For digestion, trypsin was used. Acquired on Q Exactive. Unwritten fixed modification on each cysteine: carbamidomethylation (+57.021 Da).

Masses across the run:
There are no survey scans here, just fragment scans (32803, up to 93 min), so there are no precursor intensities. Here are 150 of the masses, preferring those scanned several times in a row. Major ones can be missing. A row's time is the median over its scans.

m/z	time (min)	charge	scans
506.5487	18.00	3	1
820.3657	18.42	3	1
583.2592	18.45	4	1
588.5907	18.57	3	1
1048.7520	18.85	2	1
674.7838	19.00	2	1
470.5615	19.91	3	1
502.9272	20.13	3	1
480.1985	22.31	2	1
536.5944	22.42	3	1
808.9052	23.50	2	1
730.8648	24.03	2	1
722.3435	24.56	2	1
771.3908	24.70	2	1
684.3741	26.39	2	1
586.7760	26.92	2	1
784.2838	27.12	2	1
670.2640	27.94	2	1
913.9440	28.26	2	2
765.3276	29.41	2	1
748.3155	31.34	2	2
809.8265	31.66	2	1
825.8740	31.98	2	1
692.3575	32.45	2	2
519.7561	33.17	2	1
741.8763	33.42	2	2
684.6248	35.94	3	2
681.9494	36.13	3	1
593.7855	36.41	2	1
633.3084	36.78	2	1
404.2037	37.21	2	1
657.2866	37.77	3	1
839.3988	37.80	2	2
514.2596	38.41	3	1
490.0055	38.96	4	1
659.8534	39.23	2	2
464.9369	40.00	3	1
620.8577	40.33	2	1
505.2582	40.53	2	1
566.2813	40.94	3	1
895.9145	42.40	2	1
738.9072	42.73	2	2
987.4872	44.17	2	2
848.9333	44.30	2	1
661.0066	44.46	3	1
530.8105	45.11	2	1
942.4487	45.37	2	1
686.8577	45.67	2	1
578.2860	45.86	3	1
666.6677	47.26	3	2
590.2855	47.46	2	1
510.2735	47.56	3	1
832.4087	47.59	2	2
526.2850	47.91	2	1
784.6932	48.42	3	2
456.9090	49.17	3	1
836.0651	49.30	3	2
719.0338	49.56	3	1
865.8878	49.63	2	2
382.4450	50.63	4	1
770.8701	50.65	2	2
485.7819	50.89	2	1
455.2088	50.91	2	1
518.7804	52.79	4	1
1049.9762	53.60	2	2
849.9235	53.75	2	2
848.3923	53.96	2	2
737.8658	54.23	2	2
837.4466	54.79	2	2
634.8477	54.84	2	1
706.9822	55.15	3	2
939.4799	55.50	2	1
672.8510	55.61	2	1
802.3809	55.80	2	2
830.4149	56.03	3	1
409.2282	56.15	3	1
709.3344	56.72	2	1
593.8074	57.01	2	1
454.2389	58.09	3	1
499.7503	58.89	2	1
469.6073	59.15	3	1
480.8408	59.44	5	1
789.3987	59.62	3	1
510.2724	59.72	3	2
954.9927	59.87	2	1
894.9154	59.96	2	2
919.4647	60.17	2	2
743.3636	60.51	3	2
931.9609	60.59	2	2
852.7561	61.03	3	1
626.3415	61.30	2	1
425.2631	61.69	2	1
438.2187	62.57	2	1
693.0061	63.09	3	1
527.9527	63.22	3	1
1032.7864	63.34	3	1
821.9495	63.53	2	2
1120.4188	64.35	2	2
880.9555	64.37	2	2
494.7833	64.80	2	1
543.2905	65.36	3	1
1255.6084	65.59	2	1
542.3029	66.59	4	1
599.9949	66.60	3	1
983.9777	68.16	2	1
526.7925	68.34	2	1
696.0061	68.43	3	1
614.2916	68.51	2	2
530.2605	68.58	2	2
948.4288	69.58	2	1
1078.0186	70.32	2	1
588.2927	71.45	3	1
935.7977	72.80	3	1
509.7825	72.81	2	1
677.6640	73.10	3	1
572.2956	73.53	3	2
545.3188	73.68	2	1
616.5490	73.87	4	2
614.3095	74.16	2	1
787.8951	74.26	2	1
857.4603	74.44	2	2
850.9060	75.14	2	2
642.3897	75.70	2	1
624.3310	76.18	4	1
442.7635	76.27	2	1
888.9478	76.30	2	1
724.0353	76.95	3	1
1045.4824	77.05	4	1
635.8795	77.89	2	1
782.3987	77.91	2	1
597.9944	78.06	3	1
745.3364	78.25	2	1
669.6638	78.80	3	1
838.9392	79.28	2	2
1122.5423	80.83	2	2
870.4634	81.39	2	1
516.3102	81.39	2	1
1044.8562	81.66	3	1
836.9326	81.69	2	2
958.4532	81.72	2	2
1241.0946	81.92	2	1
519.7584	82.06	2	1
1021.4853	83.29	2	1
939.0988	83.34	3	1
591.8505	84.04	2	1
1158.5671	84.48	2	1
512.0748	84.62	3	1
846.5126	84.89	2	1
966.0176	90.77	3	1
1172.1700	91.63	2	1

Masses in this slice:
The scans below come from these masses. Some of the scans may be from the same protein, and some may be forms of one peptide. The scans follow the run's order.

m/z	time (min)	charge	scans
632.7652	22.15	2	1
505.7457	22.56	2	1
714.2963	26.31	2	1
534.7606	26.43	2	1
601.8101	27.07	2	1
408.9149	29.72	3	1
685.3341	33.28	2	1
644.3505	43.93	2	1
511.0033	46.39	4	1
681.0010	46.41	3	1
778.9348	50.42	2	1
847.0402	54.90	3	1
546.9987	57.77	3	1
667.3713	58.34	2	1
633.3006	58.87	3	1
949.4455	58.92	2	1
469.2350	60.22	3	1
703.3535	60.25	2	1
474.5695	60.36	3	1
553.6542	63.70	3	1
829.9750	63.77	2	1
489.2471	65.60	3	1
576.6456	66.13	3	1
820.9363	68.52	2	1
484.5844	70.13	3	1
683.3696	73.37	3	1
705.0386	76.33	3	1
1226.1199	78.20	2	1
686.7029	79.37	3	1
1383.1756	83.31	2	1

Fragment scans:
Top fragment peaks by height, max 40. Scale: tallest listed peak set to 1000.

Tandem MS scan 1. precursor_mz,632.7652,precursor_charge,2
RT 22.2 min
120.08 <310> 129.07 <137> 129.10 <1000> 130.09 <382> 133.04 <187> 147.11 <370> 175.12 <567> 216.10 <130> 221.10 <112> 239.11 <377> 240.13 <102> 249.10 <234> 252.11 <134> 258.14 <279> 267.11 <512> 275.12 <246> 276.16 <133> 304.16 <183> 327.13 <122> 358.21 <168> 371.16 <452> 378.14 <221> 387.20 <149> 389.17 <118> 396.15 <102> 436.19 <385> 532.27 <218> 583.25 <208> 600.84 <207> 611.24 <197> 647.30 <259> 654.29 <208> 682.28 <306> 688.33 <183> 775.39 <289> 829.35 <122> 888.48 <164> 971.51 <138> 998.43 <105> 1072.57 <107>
Assignments:
- y1, 147.11
- y2, 276.16
- y3, 436.19
- y4, 583.25
- y5, 654.29
- y8, 998.43
- b2, 267.11
- b3, 396.15
- b5, 611.24
- b6, 682.28
- b7, 829.35
- y1-H2O, 129.10
- y1-NH3, 130.09
- y2-H2O, 258.14
- b2-H2O, 249.10
- b3-H2O, 378.14
- a2, 239.11
- int. SQ, 216.10
- immonium F, 120.08
- immonium C(cam), 133.04
Peptide call: HEESQAFCEK, probability 0.99

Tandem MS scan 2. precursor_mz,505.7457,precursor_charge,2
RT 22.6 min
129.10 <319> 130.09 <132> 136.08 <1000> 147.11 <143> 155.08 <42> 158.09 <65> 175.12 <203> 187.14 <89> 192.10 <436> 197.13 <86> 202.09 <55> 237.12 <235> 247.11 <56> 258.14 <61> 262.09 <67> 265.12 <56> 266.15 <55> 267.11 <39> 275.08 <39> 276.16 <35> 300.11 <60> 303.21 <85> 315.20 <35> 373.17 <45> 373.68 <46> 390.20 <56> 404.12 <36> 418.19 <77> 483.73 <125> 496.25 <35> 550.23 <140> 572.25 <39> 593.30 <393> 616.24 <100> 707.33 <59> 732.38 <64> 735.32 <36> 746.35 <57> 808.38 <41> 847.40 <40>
Assignments:
- y1, 175.12
- y4, 496.25
- y5, 593.30
- b2, 262.09
- b3, 418.19
- b6, 735.32
- y1-NH3, 158.09
- y6-NH3, 732.38
- a6, 707.33
- int. PG, 155.08
- int. YT-CO, 237.12
- int. YT-H2O, 247.11
- int. YT, 265.12
- immonium Y, 136.08
Peptide call: TCRPGYTR, probability 0.99

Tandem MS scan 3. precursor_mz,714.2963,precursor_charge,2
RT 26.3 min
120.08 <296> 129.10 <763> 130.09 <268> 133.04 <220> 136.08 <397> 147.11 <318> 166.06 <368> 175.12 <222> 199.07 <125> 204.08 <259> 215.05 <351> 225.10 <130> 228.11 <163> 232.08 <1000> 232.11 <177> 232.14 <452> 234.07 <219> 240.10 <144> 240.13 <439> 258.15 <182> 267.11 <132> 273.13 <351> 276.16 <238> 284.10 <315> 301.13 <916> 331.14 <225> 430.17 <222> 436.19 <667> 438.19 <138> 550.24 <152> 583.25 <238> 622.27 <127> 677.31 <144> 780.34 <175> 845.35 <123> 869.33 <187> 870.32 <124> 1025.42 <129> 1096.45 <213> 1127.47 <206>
Compared with scan 1, the neutral mass is about 163.06 Da heavier. Recurring here: scan 1's y1, y2, y3 and y4. Shifted by that mass: that scan's b2 to 430.17 (b3 here), b6 to 845.35 (b7 here).
Assignments:
- y1, 147.11
- y2, 276.16
- y3, 436.19
- y4, 583.25
- y9, 1127.47
- b2, 301.13
- b3, 430.17
- b7, 845.35
- y1-H2O, 129.10
- y1-NH3, 130.09
- y2-H2O, 258.15
- a2, 273.13
- immonium F, 120.08
- immonium C(cam), 133.04
- immonium Y, 136.08
Peptide call: YHEESQAFCEK, probability 0.99

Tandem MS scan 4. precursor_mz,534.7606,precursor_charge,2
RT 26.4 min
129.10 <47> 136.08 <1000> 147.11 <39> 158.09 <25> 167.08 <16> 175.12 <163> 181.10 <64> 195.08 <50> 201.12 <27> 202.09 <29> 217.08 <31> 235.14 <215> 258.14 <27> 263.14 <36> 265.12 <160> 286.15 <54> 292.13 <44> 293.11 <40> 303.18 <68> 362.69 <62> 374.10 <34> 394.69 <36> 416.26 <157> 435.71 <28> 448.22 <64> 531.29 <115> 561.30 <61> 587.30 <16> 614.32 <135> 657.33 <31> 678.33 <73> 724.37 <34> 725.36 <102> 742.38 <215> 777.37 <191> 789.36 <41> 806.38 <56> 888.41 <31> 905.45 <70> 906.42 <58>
Assignments:
- y1, 175.12
- y2, 303.18
- y3, 416.26
- y4, 531.29
- y5, 678.33
- y6, 806.38
- b2, 263.14
- y1-NH3, 158.09
- y2-NH3, 286.15
- y5-CH4SO, 614.32
- y6-CH4SO, 742.38
- y6-NH3, 789.36
- y6-H2O++, 394.69
- y7-CH4SO, 905.45
- a2, 235.14
- int. YQ, 292.13
- immonium Y, 136.08
Peptide call: VYQM(+15.99)DIQR, probability 0.99

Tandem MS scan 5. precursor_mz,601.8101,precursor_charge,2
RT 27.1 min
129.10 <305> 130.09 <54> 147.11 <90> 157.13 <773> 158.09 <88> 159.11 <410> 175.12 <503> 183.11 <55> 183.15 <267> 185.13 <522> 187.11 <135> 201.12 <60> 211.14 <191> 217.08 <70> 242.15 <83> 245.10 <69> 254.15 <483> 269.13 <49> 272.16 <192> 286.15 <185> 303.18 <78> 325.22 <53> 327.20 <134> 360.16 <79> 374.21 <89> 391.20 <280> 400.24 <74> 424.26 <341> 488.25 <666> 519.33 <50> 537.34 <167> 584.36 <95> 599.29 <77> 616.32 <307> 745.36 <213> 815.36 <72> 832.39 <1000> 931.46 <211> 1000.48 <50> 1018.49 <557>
Assignments:
- y1, 175.12
- y2, 303.18
- y3, 374.21
- y4, 488.25
- y5, 616.32
- y6, 745.36
- y7, 832.39
- y8, 931.46
- y9, 1018.49
- b2, 185.13
- b3, 272.16
- y1-NH3, 158.09
- y2-NH3, 286.15
- y5-NH3, 599.29
- y7-NH3, 815.36
- y9-H2O, 1000.48
- b3-H2O, 254.15
- a2, 157.13
- int. SV-CO, 159.11
- int. LS-H2O, 183.11
- int. SV, 187.11
- int. LS, 201.12
- int. SE, 217.08
Peptide call: ALSVSEQNAQR, probability 0.99

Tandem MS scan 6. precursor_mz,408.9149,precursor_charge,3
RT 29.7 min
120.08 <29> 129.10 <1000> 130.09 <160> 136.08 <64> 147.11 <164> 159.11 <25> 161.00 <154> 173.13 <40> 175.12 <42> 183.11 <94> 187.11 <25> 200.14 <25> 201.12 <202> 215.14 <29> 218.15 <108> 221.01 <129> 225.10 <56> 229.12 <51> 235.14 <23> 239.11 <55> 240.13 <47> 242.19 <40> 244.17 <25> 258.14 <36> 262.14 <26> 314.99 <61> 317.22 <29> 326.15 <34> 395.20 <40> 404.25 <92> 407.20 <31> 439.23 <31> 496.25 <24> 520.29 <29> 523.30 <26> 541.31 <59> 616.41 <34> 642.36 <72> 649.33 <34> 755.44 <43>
Assignments:
- y1, 147.11
- y2, 218.15
- y3, 317.22
- y3++, 159.11
- y4, 404.25
- y5, 541.31
- y6, 642.36
- y7, 755.44
- b2, 242.19
- y1-H2O, 129.10
- y1-NH3, 130.09
- y2-H2O, 200.14
- y2-NH3, 201.12
- y5-H2O, 523.30
- int. SVA-H2O, 240.13
- int. SVA, 258.14
- int. THS, 326.15
- int. HSVA, 395.20
- int. LTHS, 439.23
Peptide call: LKEVLTHSVAK, probability 0.99

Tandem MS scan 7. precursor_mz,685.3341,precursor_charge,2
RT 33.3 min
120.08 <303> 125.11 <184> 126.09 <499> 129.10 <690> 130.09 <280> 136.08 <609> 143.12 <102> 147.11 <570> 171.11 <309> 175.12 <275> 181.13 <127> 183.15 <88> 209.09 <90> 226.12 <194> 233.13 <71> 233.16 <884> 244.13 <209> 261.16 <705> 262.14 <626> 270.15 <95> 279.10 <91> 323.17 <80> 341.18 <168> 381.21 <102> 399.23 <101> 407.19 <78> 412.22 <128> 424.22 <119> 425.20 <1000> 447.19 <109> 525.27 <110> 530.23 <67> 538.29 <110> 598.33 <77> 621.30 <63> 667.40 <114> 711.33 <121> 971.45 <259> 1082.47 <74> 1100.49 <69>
Assignments:
- y1, 147.11
- y2, 261.16
- y3, 424.22
- y4, 525.27
- y6, 711.33
- y8, 971.45
- y9, 1100.49
- b1, 171.11
- b3, 399.23
- y1-H2O, 129.10
- y1-NH3, 130.09
- y2-NH3, 244.13
- y3-NH3, 407.19
- b3-H2O, 381.21
- a1, 143.12
- int. EPYG, 447.19
- immonium Y, 136.08
Peptide call: (+42.01)-KVEPYGETYNK, probability 0.85

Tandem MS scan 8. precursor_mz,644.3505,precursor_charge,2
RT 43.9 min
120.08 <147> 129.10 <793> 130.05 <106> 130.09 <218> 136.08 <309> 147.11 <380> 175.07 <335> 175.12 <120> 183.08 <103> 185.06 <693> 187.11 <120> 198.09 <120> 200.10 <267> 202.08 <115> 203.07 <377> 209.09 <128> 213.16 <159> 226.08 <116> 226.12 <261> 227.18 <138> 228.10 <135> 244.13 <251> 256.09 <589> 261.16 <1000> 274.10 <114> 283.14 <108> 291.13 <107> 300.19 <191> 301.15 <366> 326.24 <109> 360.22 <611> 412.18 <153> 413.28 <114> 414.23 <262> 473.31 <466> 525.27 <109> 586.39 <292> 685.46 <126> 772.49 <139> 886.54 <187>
Assignments:
- y1, 147.11
- y2, 261.16
- y3, 360.22
- y4, 473.31
- y5, 586.39
- y6, 685.46
- y7, 772.49
- y8, 886.54
- b2, 203.07
- b3, 274.10
- y1-H2O, 129.10
- y1-NH3, 130.09
- y2-NH3, 244.13
- b2-H2O, 185.06
- b3-H2O, 256.09
- a2, 175.07
- int. SV, 187.11
- int. AQ, 200.10
- int. NS, 202.08
- int. VI, 213.16
- int. II, 227.18
- int. NSV-H2O, 283.14
- int. SVI, 300.19
- int. NSV, 301.15
- int. VII, 326.24
- int. SVII, 413.28
- int. NSVI, 414.23
Peptide call: DSAQNSVIIVNK, probability 0.99

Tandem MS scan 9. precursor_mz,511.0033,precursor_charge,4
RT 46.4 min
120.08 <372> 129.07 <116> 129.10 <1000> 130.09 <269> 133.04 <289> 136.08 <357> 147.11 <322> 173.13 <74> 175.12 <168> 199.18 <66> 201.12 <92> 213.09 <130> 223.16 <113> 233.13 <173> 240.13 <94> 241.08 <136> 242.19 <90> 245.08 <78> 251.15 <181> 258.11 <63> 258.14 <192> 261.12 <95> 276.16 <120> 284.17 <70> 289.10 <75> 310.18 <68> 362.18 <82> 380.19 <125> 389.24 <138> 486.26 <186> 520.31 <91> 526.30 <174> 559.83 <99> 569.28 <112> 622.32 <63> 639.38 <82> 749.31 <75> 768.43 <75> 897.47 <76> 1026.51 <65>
Assignments:
- y1, 147.11
- y2, 276.16
- y3, 389.24
- y4, 526.30
- y5, 639.38
- y6, 768.43
- y7, 897.47
- y8, 1026.51
- b2, 242.19
- b4, 486.26
- b6++, 380.19
- y1-H2O, 129.10
- y1-NH3, 130.09
- y2-H2O, 258.14
- y9-NH3++, 569.28
- int. CGA, 289.10
- immonium C(cam), 133.04
Peptide call: LKEDLCGAQEEELHIEK, probability 0.99

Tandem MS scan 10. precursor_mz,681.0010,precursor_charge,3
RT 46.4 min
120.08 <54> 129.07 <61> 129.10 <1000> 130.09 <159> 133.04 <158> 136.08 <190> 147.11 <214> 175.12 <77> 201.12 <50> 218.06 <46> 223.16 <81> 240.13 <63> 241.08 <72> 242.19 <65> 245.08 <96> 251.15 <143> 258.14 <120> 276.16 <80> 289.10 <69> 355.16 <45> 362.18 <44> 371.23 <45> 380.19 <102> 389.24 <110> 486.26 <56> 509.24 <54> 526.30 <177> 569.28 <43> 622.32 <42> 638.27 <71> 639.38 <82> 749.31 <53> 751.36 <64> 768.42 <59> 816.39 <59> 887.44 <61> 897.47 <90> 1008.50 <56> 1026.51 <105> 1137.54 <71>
Same neutral mass as scan 9, in a different charge state and at about the same time. Shared peaks include that scan's y1, y2, y3, y4, y5, y6, y7 and y8.
Assignments:
- y1, 147.11
- y2, 276.16
- y3, 389.24
- y4, 526.30
- y5, 639.38
- y6, 768.42
- y7, 897.47
- y8, 1026.51
- b2, 242.19
- b3, 371.23
- b4, 486.26
- b6++, 380.19
- b7, 816.39
- y1-H2O, 129.10
- y1-NH3, 130.09
- y2-H2O, 258.14
- y8-H2O, 1008.50
- y9-NH3, 1137.54
- y9-NH3++, 569.28
- int. GA, 129.07
- int. CG, 218.06
- int. LH-CO, 223.16
- int. ED, 245.08
- int. LH, 251.15
- int. CGA, 289.10
- int. EELH, 509.24
- immonium C(cam), 133.04
Peptide call: LKEDLCGAQEEELHIEK, probability 0.99

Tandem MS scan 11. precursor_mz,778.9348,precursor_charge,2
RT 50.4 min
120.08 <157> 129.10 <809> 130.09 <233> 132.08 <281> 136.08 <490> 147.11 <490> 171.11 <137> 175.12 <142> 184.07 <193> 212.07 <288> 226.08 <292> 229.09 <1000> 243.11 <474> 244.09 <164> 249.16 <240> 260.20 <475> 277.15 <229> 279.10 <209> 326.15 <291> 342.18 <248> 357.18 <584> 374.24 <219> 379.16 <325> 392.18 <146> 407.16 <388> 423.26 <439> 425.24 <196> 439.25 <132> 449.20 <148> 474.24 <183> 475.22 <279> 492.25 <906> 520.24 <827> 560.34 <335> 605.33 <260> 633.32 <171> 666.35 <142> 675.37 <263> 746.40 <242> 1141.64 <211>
Assignments:
- y1, 147.11
- y1-H2O, 129.10
- y1-NH3, 130.09
Peptide call: QRGERPAAPGHPRK, probability 0.20; or LDQLIYIPLPDEK, probability 0.20

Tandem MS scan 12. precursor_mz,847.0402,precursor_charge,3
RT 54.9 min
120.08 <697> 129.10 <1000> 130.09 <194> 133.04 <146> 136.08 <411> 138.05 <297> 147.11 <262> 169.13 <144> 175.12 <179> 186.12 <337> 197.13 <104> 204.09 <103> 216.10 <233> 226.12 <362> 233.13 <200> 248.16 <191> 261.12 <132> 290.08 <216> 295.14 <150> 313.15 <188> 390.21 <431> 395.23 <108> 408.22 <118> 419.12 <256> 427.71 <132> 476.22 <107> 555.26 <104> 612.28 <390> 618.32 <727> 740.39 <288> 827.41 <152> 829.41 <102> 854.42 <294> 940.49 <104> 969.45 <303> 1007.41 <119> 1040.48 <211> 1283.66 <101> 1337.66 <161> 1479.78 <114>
Assignments:
- y1, 147.11
- y2, 248.16
- y3, 395.23
- y4, 555.26
- y5, 612.28
- y7, 854.42
- y7++, 427.71
- y8, 969.45
- y9, 1040.48
- b2, 261.12
- b4, 476.22
- b8, 1007.41
- y1-H2O, 129.10
- y1-NH3, 130.09
- a2, 233.13
- int. KG, 186.12
- int. QS, 216.10
- int. PQ, 226.12
- int. CE, 290.08
- int. PQS-H2O, 295.14
- int. PQS, 313.15
- int. CEE, 419.12
- immonium F, 120.08
- immonium C(cam), 133.04
- immonium Y, 136.08
Peptide call: YPQSICEEFSQQADNKGCFTK isolated at M+2, probability 0.90

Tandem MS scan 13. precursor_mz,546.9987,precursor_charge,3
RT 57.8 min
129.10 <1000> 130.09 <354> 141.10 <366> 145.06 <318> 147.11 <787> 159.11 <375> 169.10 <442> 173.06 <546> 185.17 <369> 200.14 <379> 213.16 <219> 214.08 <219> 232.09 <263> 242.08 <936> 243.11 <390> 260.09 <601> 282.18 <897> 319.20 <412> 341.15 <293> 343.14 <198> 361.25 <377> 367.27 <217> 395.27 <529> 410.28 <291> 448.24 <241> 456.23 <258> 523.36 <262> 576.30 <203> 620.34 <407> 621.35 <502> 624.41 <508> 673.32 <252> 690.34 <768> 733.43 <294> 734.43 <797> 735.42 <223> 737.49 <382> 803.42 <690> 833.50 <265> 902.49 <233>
Assignments:
- y1, 147.11
- y3, 319.20
- y4, 448.24
- y5, 576.30
- y6, 690.34
- y7, 803.42
- y8, 902.49
- b6, 624.41
- b7, 737.49
- y1-H2O, 129.10
- y1-NH3, 130.09
- y2-H2O, 200.14
- y6-NH3, 673.32
- int. PAL, 282.18
- int. PALL, 395.27
- int. KPAL, 410.28
Peptide call: ITKPALLVLNQETAK, probability 0.99

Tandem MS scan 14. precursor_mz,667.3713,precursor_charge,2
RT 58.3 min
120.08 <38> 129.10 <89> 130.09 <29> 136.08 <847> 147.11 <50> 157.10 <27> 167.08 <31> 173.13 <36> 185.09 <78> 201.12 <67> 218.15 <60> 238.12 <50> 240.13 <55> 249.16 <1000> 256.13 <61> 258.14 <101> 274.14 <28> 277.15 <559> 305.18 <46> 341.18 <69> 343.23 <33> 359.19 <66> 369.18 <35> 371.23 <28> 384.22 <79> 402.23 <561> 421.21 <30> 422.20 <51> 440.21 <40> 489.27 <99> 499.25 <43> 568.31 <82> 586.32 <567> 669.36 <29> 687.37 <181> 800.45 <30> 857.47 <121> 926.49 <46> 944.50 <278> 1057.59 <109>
Assignments:
- y1, 147.11
- y2, 218.15
- y3, 305.18
- y4, 402.23
- y5, 489.27
- y6, 586.32
- y7, 687.37
- y8, 800.45
- y9, 857.47
- y10, 944.50
- y11, 1057.59
- b2, 277.15
- y1-H2O, 129.10
- y1-NH3, 130.09
- y2-NH3, 201.12
- y4-H2O, 384.22
- y6-H2O, 568.31
- y7-H2O, 669.36
- y10-H2O, 926.49
- a2, 249.16
- int. PS-CO, 157.10
- int. PS-H2O, 167.08
- int. PS, 185.09
- int. PSA-H2O, 238.12
- int. ISG-H2O, 240.13
- int. PSA, 256.13
- int. ISG, 258.14
- int. SGLT, 359.19
- int. PSPS, 369.18
- int. ISGL, 371.23
- int. YISG, 421.21
- int. PSPSA, 440.21
- immonium Y, 136.08
Peptide call: IYISGLTPSPSAK, probability 0.99

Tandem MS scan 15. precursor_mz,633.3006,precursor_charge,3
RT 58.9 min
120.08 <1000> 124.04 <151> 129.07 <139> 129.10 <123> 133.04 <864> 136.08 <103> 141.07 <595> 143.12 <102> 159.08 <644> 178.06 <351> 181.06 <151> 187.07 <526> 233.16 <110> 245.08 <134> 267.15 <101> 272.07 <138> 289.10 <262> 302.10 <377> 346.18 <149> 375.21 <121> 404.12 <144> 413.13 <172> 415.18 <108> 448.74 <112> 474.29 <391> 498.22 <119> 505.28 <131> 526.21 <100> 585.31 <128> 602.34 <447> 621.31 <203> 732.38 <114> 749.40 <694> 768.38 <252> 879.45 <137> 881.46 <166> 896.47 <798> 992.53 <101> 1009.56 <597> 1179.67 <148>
Assignments:
- y5, 602.34
- y6, 749.40
- y6++, 375.21
- y7, 896.47
- y7++, 448.74
- y8, 1009.56
- y8++, 505.28
- y10, 1179.67
- b2, 187.07
- y1-H2O, 129.10
- y5-NH3, 585.31
- y6-NH3, 732.38
- y7-NH3, 879.45
- y8-NH3, 992.53
- a2, 159.08
- int. DE, 245.08
- int. CQ, 289.10
- int. DEG, 302.10
- int. CQD, 404.12
- int. DEGI, 415.18
- immonium F, 120.08
- immonium C(cam), 133.04
Peptide call: GECQDEGILFFQGNRK, probability 0.90

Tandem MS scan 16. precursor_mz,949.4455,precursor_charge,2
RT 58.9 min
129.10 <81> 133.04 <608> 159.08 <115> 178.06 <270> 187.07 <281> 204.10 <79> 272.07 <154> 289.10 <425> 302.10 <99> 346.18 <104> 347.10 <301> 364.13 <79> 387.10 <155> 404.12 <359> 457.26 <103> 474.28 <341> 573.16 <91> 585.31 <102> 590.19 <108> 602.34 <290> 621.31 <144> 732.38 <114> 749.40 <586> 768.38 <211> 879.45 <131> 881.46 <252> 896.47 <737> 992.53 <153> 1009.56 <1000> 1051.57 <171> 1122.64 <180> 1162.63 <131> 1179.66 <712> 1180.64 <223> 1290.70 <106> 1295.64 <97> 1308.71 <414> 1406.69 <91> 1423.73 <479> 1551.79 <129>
Same neutral mass as scan 15, at another charge and at about the same time. The peaks in common include scan 15's b2, y5, y6, y7, y8 and y10.
Assignments:
- y4, 474.28
- y5, 602.34
- y6, 749.40
- y7, 896.47
- y8, 1009.56
- y9, 1122.64
- y10, 1179.66
- y11, 1308.71
- y12, 1423.73
- y13, 1551.79
- b2, 187.07
- b3, 347.10
- b5, 590.19
- y1-H2O, 129.10
- y5-NH3, 585.31
- y6-NH3, 732.38
- y7-NH3, 879.45
- y8-NH3, 992.53
- y10-NH3, 1162.63
- y11-H2O, 1290.70
- y12-NH3, 1406.69
- b5-NH3, 573.16
- a2, 159.08
- int. CQ, 289.10
- int. DEG, 302.10
- int. CQD, 404.12
- immonium C(cam), 133.04
Peptide call: GECQDEGILFFQGNRK, probability 0.99

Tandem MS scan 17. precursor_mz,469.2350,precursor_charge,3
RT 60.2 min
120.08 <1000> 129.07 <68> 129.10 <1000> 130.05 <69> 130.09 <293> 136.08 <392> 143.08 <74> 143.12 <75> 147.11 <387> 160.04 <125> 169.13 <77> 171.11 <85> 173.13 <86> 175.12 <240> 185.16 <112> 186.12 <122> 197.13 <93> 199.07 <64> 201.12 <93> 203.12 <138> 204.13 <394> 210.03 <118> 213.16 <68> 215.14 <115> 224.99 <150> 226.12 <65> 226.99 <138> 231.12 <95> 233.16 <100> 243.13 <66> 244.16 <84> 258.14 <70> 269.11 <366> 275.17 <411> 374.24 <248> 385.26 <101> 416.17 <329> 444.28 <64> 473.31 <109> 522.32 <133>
Assignments:
- y1, 147.11
- y2, 204.13
- y3, 275.17
- y4, 374.24
- y5, 473.31
- b2, 269.11
- b3, 416.17
- y1-H2O, 129.10
- y1-NH3, 130.09
- y2-H2O, 186.12
- y3-NH3, 258.14
- int. AG, 129.07
- int. LG-CO, 143.12
- int. LG, 171.11
- int. MV-CO, 203.12
- int. MV, 231.12
- immonium F, 120.08
Peptide call: MHFLGSEMVVAGK, probability 0.99

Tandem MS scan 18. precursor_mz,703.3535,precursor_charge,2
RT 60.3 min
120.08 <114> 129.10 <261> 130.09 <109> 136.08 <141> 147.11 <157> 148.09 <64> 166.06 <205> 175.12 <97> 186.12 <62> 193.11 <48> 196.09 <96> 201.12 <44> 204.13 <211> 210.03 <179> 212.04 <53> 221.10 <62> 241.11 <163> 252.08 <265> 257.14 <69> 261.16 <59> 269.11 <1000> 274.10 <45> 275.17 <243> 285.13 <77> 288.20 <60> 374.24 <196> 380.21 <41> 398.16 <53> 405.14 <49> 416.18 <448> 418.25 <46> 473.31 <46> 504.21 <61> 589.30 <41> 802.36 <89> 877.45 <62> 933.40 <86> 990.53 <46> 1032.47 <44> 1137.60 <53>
The same neutral mass as scan 17, in a different charge state and at about the same time. Recurring here: scan 17's b2, b3, y1, y2, y3, y4 and y5.
Assignments:
- y1, 147.11
- y2, 204.13
- y3, 275.17
- y4, 374.24
- y5, 473.31
- y9, 877.45
- y10, 990.53
- y11, 1137.60
- b2, 269.11
- b3, 416.18
- b7, 802.36
- b8, 933.40
- b9, 1032.47
- y1-H2O, 129.10
- y1-NH3, 130.09
- y2-H2O, 186.12
- b3-H2O, 398.16
- a2, 241.11
- int. HF-CO, 257.14
- int. GSE, 274.10
- int. HF, 285.13
- int. GSEM, 405.14
- immonium F, 120.08
Peptide call: MHFLGSEMVVAGK, probability 0.99

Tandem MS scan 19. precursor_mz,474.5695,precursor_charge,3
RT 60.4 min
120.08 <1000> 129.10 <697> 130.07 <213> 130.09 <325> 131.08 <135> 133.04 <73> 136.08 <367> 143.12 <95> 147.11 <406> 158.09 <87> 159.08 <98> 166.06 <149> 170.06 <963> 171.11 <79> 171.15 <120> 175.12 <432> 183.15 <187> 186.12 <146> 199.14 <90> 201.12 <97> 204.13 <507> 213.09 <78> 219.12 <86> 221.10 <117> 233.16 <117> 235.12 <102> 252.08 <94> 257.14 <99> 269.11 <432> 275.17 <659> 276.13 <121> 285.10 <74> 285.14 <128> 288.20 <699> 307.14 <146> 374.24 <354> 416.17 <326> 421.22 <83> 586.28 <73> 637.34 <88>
Against scan 18, this peptide measures about 15.99 Da heavier. Shared peaks include that scan's b2, b3, y1, y2, y3 and y4.
Assignments:
- y1, 147.11
- y2, 204.13
- y3, 275.17
- y4, 374.24
- b2, 269.11
- b3, 416.17
- b5, 586.28
- y1-H2O, 129.10
- y1-NH3, 130.09
- y2-H2O, 186.12
- int. LG-CO, 143.12
- int. LG, 171.11
- int. VV-CO, 171.15
- int. VV, 199.14
- int. HF-CO, 257.14
- int. HF, 285.14
- immonium F, 120.08
Peptide call: MHFLGSEM(+15.99)VVAGK, probability 0.99

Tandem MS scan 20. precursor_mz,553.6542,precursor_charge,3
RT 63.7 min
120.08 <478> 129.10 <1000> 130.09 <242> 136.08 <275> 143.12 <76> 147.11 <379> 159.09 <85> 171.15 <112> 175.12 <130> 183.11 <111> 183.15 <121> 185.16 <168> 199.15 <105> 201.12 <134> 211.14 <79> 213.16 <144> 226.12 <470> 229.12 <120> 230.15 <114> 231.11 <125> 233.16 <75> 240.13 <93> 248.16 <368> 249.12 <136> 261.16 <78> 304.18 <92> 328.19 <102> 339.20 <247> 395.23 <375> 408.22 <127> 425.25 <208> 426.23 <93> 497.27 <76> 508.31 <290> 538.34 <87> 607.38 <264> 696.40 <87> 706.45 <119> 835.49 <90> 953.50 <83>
Assignments:
- y1, 147.11
- y2, 248.16
- y3, 395.23
- y4, 508.31
- y5, 607.38
- y6, 706.45
- y7, 835.49
- b4, 425.25
- b5, 538.34
- b7, 696.40
- b9, 953.50
- y1-H2O, 129.10
- y1-NH3, 130.09
- y2-H2O, 230.15
- b2-NH3, 183.11
- b4-NH3, 408.22
- b5-NH3++, 261.16
- b6-H2O++, 304.18
- int. VV-CO, 171.15
- int. VL-CO, 185.16
- int. VV, 199.15
- int. LS, 201.12
- int. VL, 213.16
- int. PQ, 226.12
- int. EV, 229.12
- int. FT-H2O, 231.11
- int. FT, 249.12
- int. EVV, 328.19
- int. PQL, 339.20
- int. PQLS, 426.23
- int. PQLSA, 497.27
- immonium F, 120.08
Peptide call: KAPQLSAQEVVLFTK, probability 0.99

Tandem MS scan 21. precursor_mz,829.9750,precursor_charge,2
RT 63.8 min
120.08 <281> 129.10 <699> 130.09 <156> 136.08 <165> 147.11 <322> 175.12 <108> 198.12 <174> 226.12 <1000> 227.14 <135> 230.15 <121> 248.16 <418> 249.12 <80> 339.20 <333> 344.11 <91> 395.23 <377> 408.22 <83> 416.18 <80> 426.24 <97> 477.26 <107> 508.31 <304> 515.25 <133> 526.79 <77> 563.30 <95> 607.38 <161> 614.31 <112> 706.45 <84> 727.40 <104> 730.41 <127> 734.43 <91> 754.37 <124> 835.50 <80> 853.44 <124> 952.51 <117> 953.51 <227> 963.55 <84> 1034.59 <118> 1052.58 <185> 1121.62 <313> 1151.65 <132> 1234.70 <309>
The same neutral mass as scan 20, in a different charge state and at about the same time. Shared peaks include scan 20's b9, y1, y2, y3, y4, y5, y6 and y7.
Assignments:
- y1, 147.11
- y2, 248.16
- y3, 395.23
- y4, 508.31
- y5, 607.38
- y6, 706.45
- y7, 835.50
- y8, 963.55
- y9, 1034.59
- y10, 1121.62
- y11, 1234.70
- y13++, 730.41
- b9, 953.51
- b9++, 477.26
- b10, 1052.58
- b10++, 526.79
- b11, 1151.65
- y1-H2O, 129.10
- y1-NH3, 130.09
- y2-H2O, 230.15
- b4-NH3, 408.22
- int. PQ-CO, 198.12
- int. PQ, 226.12
- int. FT, 249.12
- int. PQL, 339.20
- int. SAQE, 416.18
- int. PQLS, 426.24
- immonium F, 120.08
Peptide call: KAPQLSAQEVVLFTK, probability 0.99

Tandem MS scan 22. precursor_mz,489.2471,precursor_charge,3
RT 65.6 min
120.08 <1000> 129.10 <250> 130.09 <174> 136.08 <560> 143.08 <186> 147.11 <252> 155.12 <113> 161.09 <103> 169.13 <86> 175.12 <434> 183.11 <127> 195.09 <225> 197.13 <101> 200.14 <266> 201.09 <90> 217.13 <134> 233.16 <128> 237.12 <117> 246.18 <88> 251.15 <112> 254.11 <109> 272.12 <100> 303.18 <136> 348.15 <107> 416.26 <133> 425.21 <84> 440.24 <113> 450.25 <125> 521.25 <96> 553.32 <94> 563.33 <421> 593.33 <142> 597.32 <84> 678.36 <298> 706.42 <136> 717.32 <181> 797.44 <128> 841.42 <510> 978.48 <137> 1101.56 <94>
Assignments:
- y1, 175.12
- y2, 303.18
- y3, 416.26
- y4, 563.33
- y5, 678.36
- y6, 841.42
- y7, 978.48
- a2, 200.14
- int. LH, 251.15
- immonium F, 120.08
- immonium Y, 136.08
Peptide call: NLM(+15.99)LHYDFLQR, probability 0.99

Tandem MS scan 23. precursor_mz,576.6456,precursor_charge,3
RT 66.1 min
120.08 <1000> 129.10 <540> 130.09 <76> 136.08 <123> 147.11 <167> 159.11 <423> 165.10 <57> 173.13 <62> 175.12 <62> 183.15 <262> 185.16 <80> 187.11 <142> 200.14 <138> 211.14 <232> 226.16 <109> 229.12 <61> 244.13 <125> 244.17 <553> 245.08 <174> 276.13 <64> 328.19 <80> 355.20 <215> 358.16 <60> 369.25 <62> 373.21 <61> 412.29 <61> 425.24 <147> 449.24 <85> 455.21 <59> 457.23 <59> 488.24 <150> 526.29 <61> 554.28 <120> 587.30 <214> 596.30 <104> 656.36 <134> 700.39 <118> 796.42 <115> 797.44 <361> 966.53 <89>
Assignments:
- y1, 147.11
- y2, 244.17
- y3, 373.21
- y3++, 187.11
- y4, 488.24
- y5, 587.30
- y6, 700.39
- y7, 797.44
- b2, 200.14
- b4, 412.29
- b6, 656.36
- y1-H2O, 129.10
- y1-NH3, 130.09
- y2-H2O, 226.16
- y3-H2O, 355.20
- int. PL-CO, 183.15
- int. PL, 211.14
- int. LD, 229.12
- int. DE, 245.08
- int. FQ, 276.13
- int. VLD, 328.19
- int. LDE, 358.16
- int. PLVD, 425.24
- int. VLDE, 457.23
- int. PLVDE, 554.28
- immonium F, 120.08
Peptide call: AKVLDEFQPLVDEPK, probability 0.99

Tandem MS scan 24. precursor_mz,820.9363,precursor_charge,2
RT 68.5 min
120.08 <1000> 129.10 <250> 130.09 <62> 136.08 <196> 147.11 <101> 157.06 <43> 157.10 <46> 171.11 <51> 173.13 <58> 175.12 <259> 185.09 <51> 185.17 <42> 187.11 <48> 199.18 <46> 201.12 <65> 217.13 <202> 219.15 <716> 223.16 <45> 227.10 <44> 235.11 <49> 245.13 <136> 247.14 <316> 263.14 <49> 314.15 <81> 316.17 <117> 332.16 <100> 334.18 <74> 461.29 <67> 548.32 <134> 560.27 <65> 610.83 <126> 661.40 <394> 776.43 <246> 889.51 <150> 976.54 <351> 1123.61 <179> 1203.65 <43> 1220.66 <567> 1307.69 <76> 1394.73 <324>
Assignments:
- y1, 175.12
- y4, 461.29
- y5, 548.32
- y6, 661.40
- y7, 776.43
- y8, 889.51
- y9, 976.54
- y10, 1123.61
- y11, 1220.66
- y11++, 610.83
- y12, 1307.69
- y13, 1394.73
- b2, 247.14
- b3, 334.18
- b3-H2O, 316.17
- a2, 219.15
- int. SP-CO, 157.10
- int. SL-CO, 173.13
- int. SP, 185.09
- int. VS, 187.11
- int. SL, 201.12
- int. PF-CO, 217.13
- int. FS, 235.11
- int. PF, 245.13
- int. SPF-H2O, 314.15
- int. SPF, 332.16
- int. PFSLD, 560.27
- immonium F, 120.08
Peptide call: FVSSPFSLDLSGTKR, probability 0.99

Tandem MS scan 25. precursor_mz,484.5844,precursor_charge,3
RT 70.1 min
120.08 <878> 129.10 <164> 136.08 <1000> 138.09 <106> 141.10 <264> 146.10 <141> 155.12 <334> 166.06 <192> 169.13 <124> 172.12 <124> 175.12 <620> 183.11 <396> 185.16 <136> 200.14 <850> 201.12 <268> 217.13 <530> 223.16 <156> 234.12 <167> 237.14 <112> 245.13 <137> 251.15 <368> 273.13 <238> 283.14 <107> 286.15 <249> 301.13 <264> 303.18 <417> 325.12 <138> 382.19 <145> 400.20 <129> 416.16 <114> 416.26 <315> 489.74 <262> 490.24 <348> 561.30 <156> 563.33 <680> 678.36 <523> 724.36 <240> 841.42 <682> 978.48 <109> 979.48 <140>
Assignments:
- y1, 175.12
- y2, 303.18
- y3, 416.26
- y4, 563.33
- y5, 678.36
- y6, 841.42
- y7, 978.48
- y7++, 489.74
- y2-NH3, 286.15
- a2, 200.14
- int. LH-CO, 223.16
- int. LH, 251.15
- int. HY-CO, 273.13
- int. HY, 301.13
- int. MLH, 382.19
- int. HYD, 416.16
- immonium F, 120.08
- immonium Y, 136.08
- y7++ M+1, 490.24
- y7 M+1, 979.48
Peptide call: NLMLHYDFLQR isolated at M+2, probability 0.99

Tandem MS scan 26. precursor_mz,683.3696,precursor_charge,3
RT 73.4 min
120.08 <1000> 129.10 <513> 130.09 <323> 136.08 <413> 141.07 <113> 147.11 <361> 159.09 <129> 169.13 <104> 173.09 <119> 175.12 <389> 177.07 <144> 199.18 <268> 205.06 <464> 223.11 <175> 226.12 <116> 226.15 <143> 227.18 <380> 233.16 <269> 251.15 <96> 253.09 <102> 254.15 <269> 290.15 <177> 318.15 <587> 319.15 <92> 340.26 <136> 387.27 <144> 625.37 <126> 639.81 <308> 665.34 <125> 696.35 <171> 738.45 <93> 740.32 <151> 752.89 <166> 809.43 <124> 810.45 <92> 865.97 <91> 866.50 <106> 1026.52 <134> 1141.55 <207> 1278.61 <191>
Assignments:
- y1, 147.11
- y7, 810.45
- y9, 1026.52
- y10, 1141.55
- y11, 1278.61
- y11++, 639.81
- y12++, 696.35
- y13++, 752.89
- y14++, 809.43
- y15++, 865.97
- b2, 205.06
- b3, 318.15
- y1-H2O, 129.10
- y1-NH3, 130.09
- b2-CH4SO, 141.07
- b3-CH4SO, 254.15
- a2, 177.07
- a3, 290.15
- int. LL-CO, 199.18
- int. LL, 227.18
- int. LH, 251.15
- int. HD, 253.09
- int. LLL, 340.26
- immonium F, 120.08
Peptide call: M(+15.99)GLLLLLHDTDRFSSSVK, probability 0.99

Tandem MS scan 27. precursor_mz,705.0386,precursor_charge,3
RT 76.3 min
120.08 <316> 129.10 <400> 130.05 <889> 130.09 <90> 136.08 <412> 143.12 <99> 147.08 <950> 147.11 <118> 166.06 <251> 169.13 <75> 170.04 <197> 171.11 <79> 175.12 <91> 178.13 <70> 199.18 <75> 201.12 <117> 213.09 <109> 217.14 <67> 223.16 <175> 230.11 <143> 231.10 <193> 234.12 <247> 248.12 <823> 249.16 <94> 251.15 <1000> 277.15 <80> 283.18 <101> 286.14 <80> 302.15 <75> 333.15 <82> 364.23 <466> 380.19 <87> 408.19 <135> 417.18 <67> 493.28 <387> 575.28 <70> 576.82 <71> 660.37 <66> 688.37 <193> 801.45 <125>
Assignments:
- y1, 147.08
- y2, 248.12
- b2, 251.15
- b3, 364.23
- b4, 493.28
- y1-NH3, 130.05
- y2-H2O, 230.11
- y2-NH3, 231.10
- a2, 223.16
- int. GL-CO, 143.12
- int. GL, 171.11
- int. VT, 201.12
- int. YL-CO, 249.16
- int. YL, 277.15
- int. PGK, 283.18
- int. GLD, 286.14
- int. IMG, 302.15
- int. HLE, 380.19
- int. MGLD, 417.18
- int. PGKEY, 575.28
- int. PGKEYL, 688.37
- immonium Y, 136.08
Peptide call: LHLEPGKEYLIMGLDGVTQ, probability 0.90

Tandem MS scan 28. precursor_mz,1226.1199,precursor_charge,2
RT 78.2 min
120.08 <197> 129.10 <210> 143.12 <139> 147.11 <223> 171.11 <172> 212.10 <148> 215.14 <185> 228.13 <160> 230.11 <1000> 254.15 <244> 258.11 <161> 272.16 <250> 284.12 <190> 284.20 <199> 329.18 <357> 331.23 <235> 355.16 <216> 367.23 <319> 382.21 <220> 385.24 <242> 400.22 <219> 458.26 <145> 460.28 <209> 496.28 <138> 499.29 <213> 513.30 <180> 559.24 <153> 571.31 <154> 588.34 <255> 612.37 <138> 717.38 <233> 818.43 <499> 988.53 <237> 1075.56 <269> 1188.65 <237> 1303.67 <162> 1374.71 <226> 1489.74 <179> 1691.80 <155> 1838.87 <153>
Assignments:
- y1, 147.11
- y3, 331.23
- y4, 460.28
- y5, 588.34
- y6, 717.38
- y7, 818.43
- y9, 988.53
- y10, 1075.56
- y11, 1188.65
- y12, 1303.67
- y13, 1374.71
- y14, 1489.74
- y16, 1691.80
- y17, 1838.87
- b2, 171.11
- b3, 284.20
- b4, 385.24
- b5, 513.30
- b6, 612.37
- y1-H2O, 129.10
- y5-NH3, 571.31
- b4-H2O, 367.23
- b5-NH3, 496.28
- a2, 143.12
- int. TQ-H2O, 212.10
- int. IT, 215.14
- int. QV, 228.13
- int. TQ, 230.11
- int. GIT-H2O, 254.15
- int. EQ, 258.11
- int. GIT, 272.16
- int. TQV, 329.18
- int. GITQ, 400.22
- immonium F, 120.08
Peptide call: LGITQVFSDN(+0.98)ADLSGITEQEALK isolated at M+1, probability 0.90

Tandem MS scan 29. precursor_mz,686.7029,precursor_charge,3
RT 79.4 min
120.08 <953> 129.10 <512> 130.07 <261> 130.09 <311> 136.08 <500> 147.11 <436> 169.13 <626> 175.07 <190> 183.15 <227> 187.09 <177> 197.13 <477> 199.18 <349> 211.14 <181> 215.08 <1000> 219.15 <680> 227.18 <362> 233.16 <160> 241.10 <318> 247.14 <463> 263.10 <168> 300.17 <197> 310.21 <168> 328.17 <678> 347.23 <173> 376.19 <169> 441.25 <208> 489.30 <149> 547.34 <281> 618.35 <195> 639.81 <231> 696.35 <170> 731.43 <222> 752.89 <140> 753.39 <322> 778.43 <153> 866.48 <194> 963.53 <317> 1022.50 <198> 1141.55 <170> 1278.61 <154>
Assignments:
- y1, 147.11
- y10, 1141.55
- y11, 1278.61
- y11++, 639.81
- y12++, 696.35
- y13++, 752.89
- b2, 215.08
- b3, 328.17
- b4, 441.25
- y1-H2O, 129.10
- y1-NH3, 130.09
- a1, 130.07
- a2, 187.09
- a3, 300.17
- immonium F, 120.08
Peptide call: (+26.02)-MGLLLLLHDTDRFSSSVK, probability 0.40

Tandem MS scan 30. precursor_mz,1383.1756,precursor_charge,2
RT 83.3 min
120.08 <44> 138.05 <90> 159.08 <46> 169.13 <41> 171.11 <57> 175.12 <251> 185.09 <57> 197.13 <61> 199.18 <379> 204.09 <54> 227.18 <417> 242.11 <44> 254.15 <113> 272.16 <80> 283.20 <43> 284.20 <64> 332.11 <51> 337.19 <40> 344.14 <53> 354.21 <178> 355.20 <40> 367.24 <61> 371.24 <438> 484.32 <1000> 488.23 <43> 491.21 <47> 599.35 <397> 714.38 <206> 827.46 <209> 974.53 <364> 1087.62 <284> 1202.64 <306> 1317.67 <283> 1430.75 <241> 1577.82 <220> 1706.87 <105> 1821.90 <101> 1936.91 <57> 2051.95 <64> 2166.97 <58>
Assignments:
- y1, 175.12
- y3, 371.24
- y4, 484.32
- y5, 599.35
- y6, 714.38
- y7, 827.46
- y8, 974.53
- y9, 1087.62
- y10, 1202.64
- y11, 1317.67
- y12, 1430.75
- y13, 1577.82
- y14, 1706.87
- y15, 1821.90
- y16, 1936.91
- b2, 227.18
- b18, 2051.95
- y3-NH3, 354.21
- a2, 199.18
- int. GT, 159.08
- int. PV-CO, 169.13
- int. LG, 171.11
- int. PV, 197.13
- int. LGT-H2O, 254.15
- int. LGT, 272.16
- int. LLG, 284.20
- int. TDD, 332.11
- int. LDD, 344.14
- int. FLDD, 491.21
- immonium F, 120.08
Peptide call: LLLGTTDDDDEFLDDIFLDDLPVR, probability 0.99

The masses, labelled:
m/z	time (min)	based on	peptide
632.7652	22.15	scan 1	HEESQAFCEK
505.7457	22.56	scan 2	TCRPGYTR
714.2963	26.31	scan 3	YHEESQAFCEK
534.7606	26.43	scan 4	VYQM(+15.99)DIQR
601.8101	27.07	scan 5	ALSVSEQNAQR
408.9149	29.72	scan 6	LKEVLTHSVAK
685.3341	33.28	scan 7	(+42.01)-KVEPYGETYNK
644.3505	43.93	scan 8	DSAQNSVIIVNK
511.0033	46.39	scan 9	LKEDLCGAQEEELHIEK
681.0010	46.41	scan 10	LKEDLCGAQEEELHIEK
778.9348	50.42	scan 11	QRGERPAAPGHPRK (only a guess)
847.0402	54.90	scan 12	YPQSICEEFSQQADNKGCFTK isolated at M+2
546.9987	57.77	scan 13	ITKPALLVLNQETAK
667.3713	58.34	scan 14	IYISGLTPSPSAK
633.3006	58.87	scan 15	GECQDEGILFFQGNRK
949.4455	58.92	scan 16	GECQDEGILFFQGNRK
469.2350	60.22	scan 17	MHFLGSEMVVAGK
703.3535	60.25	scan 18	MHFLGSEMVVAGK
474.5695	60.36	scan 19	MHFLGSEM(+15.99)VVAGK
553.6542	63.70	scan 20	KAPQLSAQEVVLFTK
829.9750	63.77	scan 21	KAPQLSAQEVVLFTK
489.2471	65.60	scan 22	NLM(+15.99)LHYDFLQR
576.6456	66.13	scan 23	AKVLDEFQPLVDEPK
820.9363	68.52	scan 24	FVSSPFSLDLSGTKR
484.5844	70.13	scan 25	NLMLHYDFLQR isolated at M+2
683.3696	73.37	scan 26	M(+15.99)GLLLLLHDTDRFSSSVK
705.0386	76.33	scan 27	LHLEPGKEYLIMGLDGVTQ
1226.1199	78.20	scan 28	LGITQVFSDN(+0.98)ADLSGITEQEALK isolated at M+1
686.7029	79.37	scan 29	(+26.02)-MGLLLLLHDTDRFSSSVK (only a guess)
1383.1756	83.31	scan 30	LLLGTTDDDDEFLDDIFLDDLPVR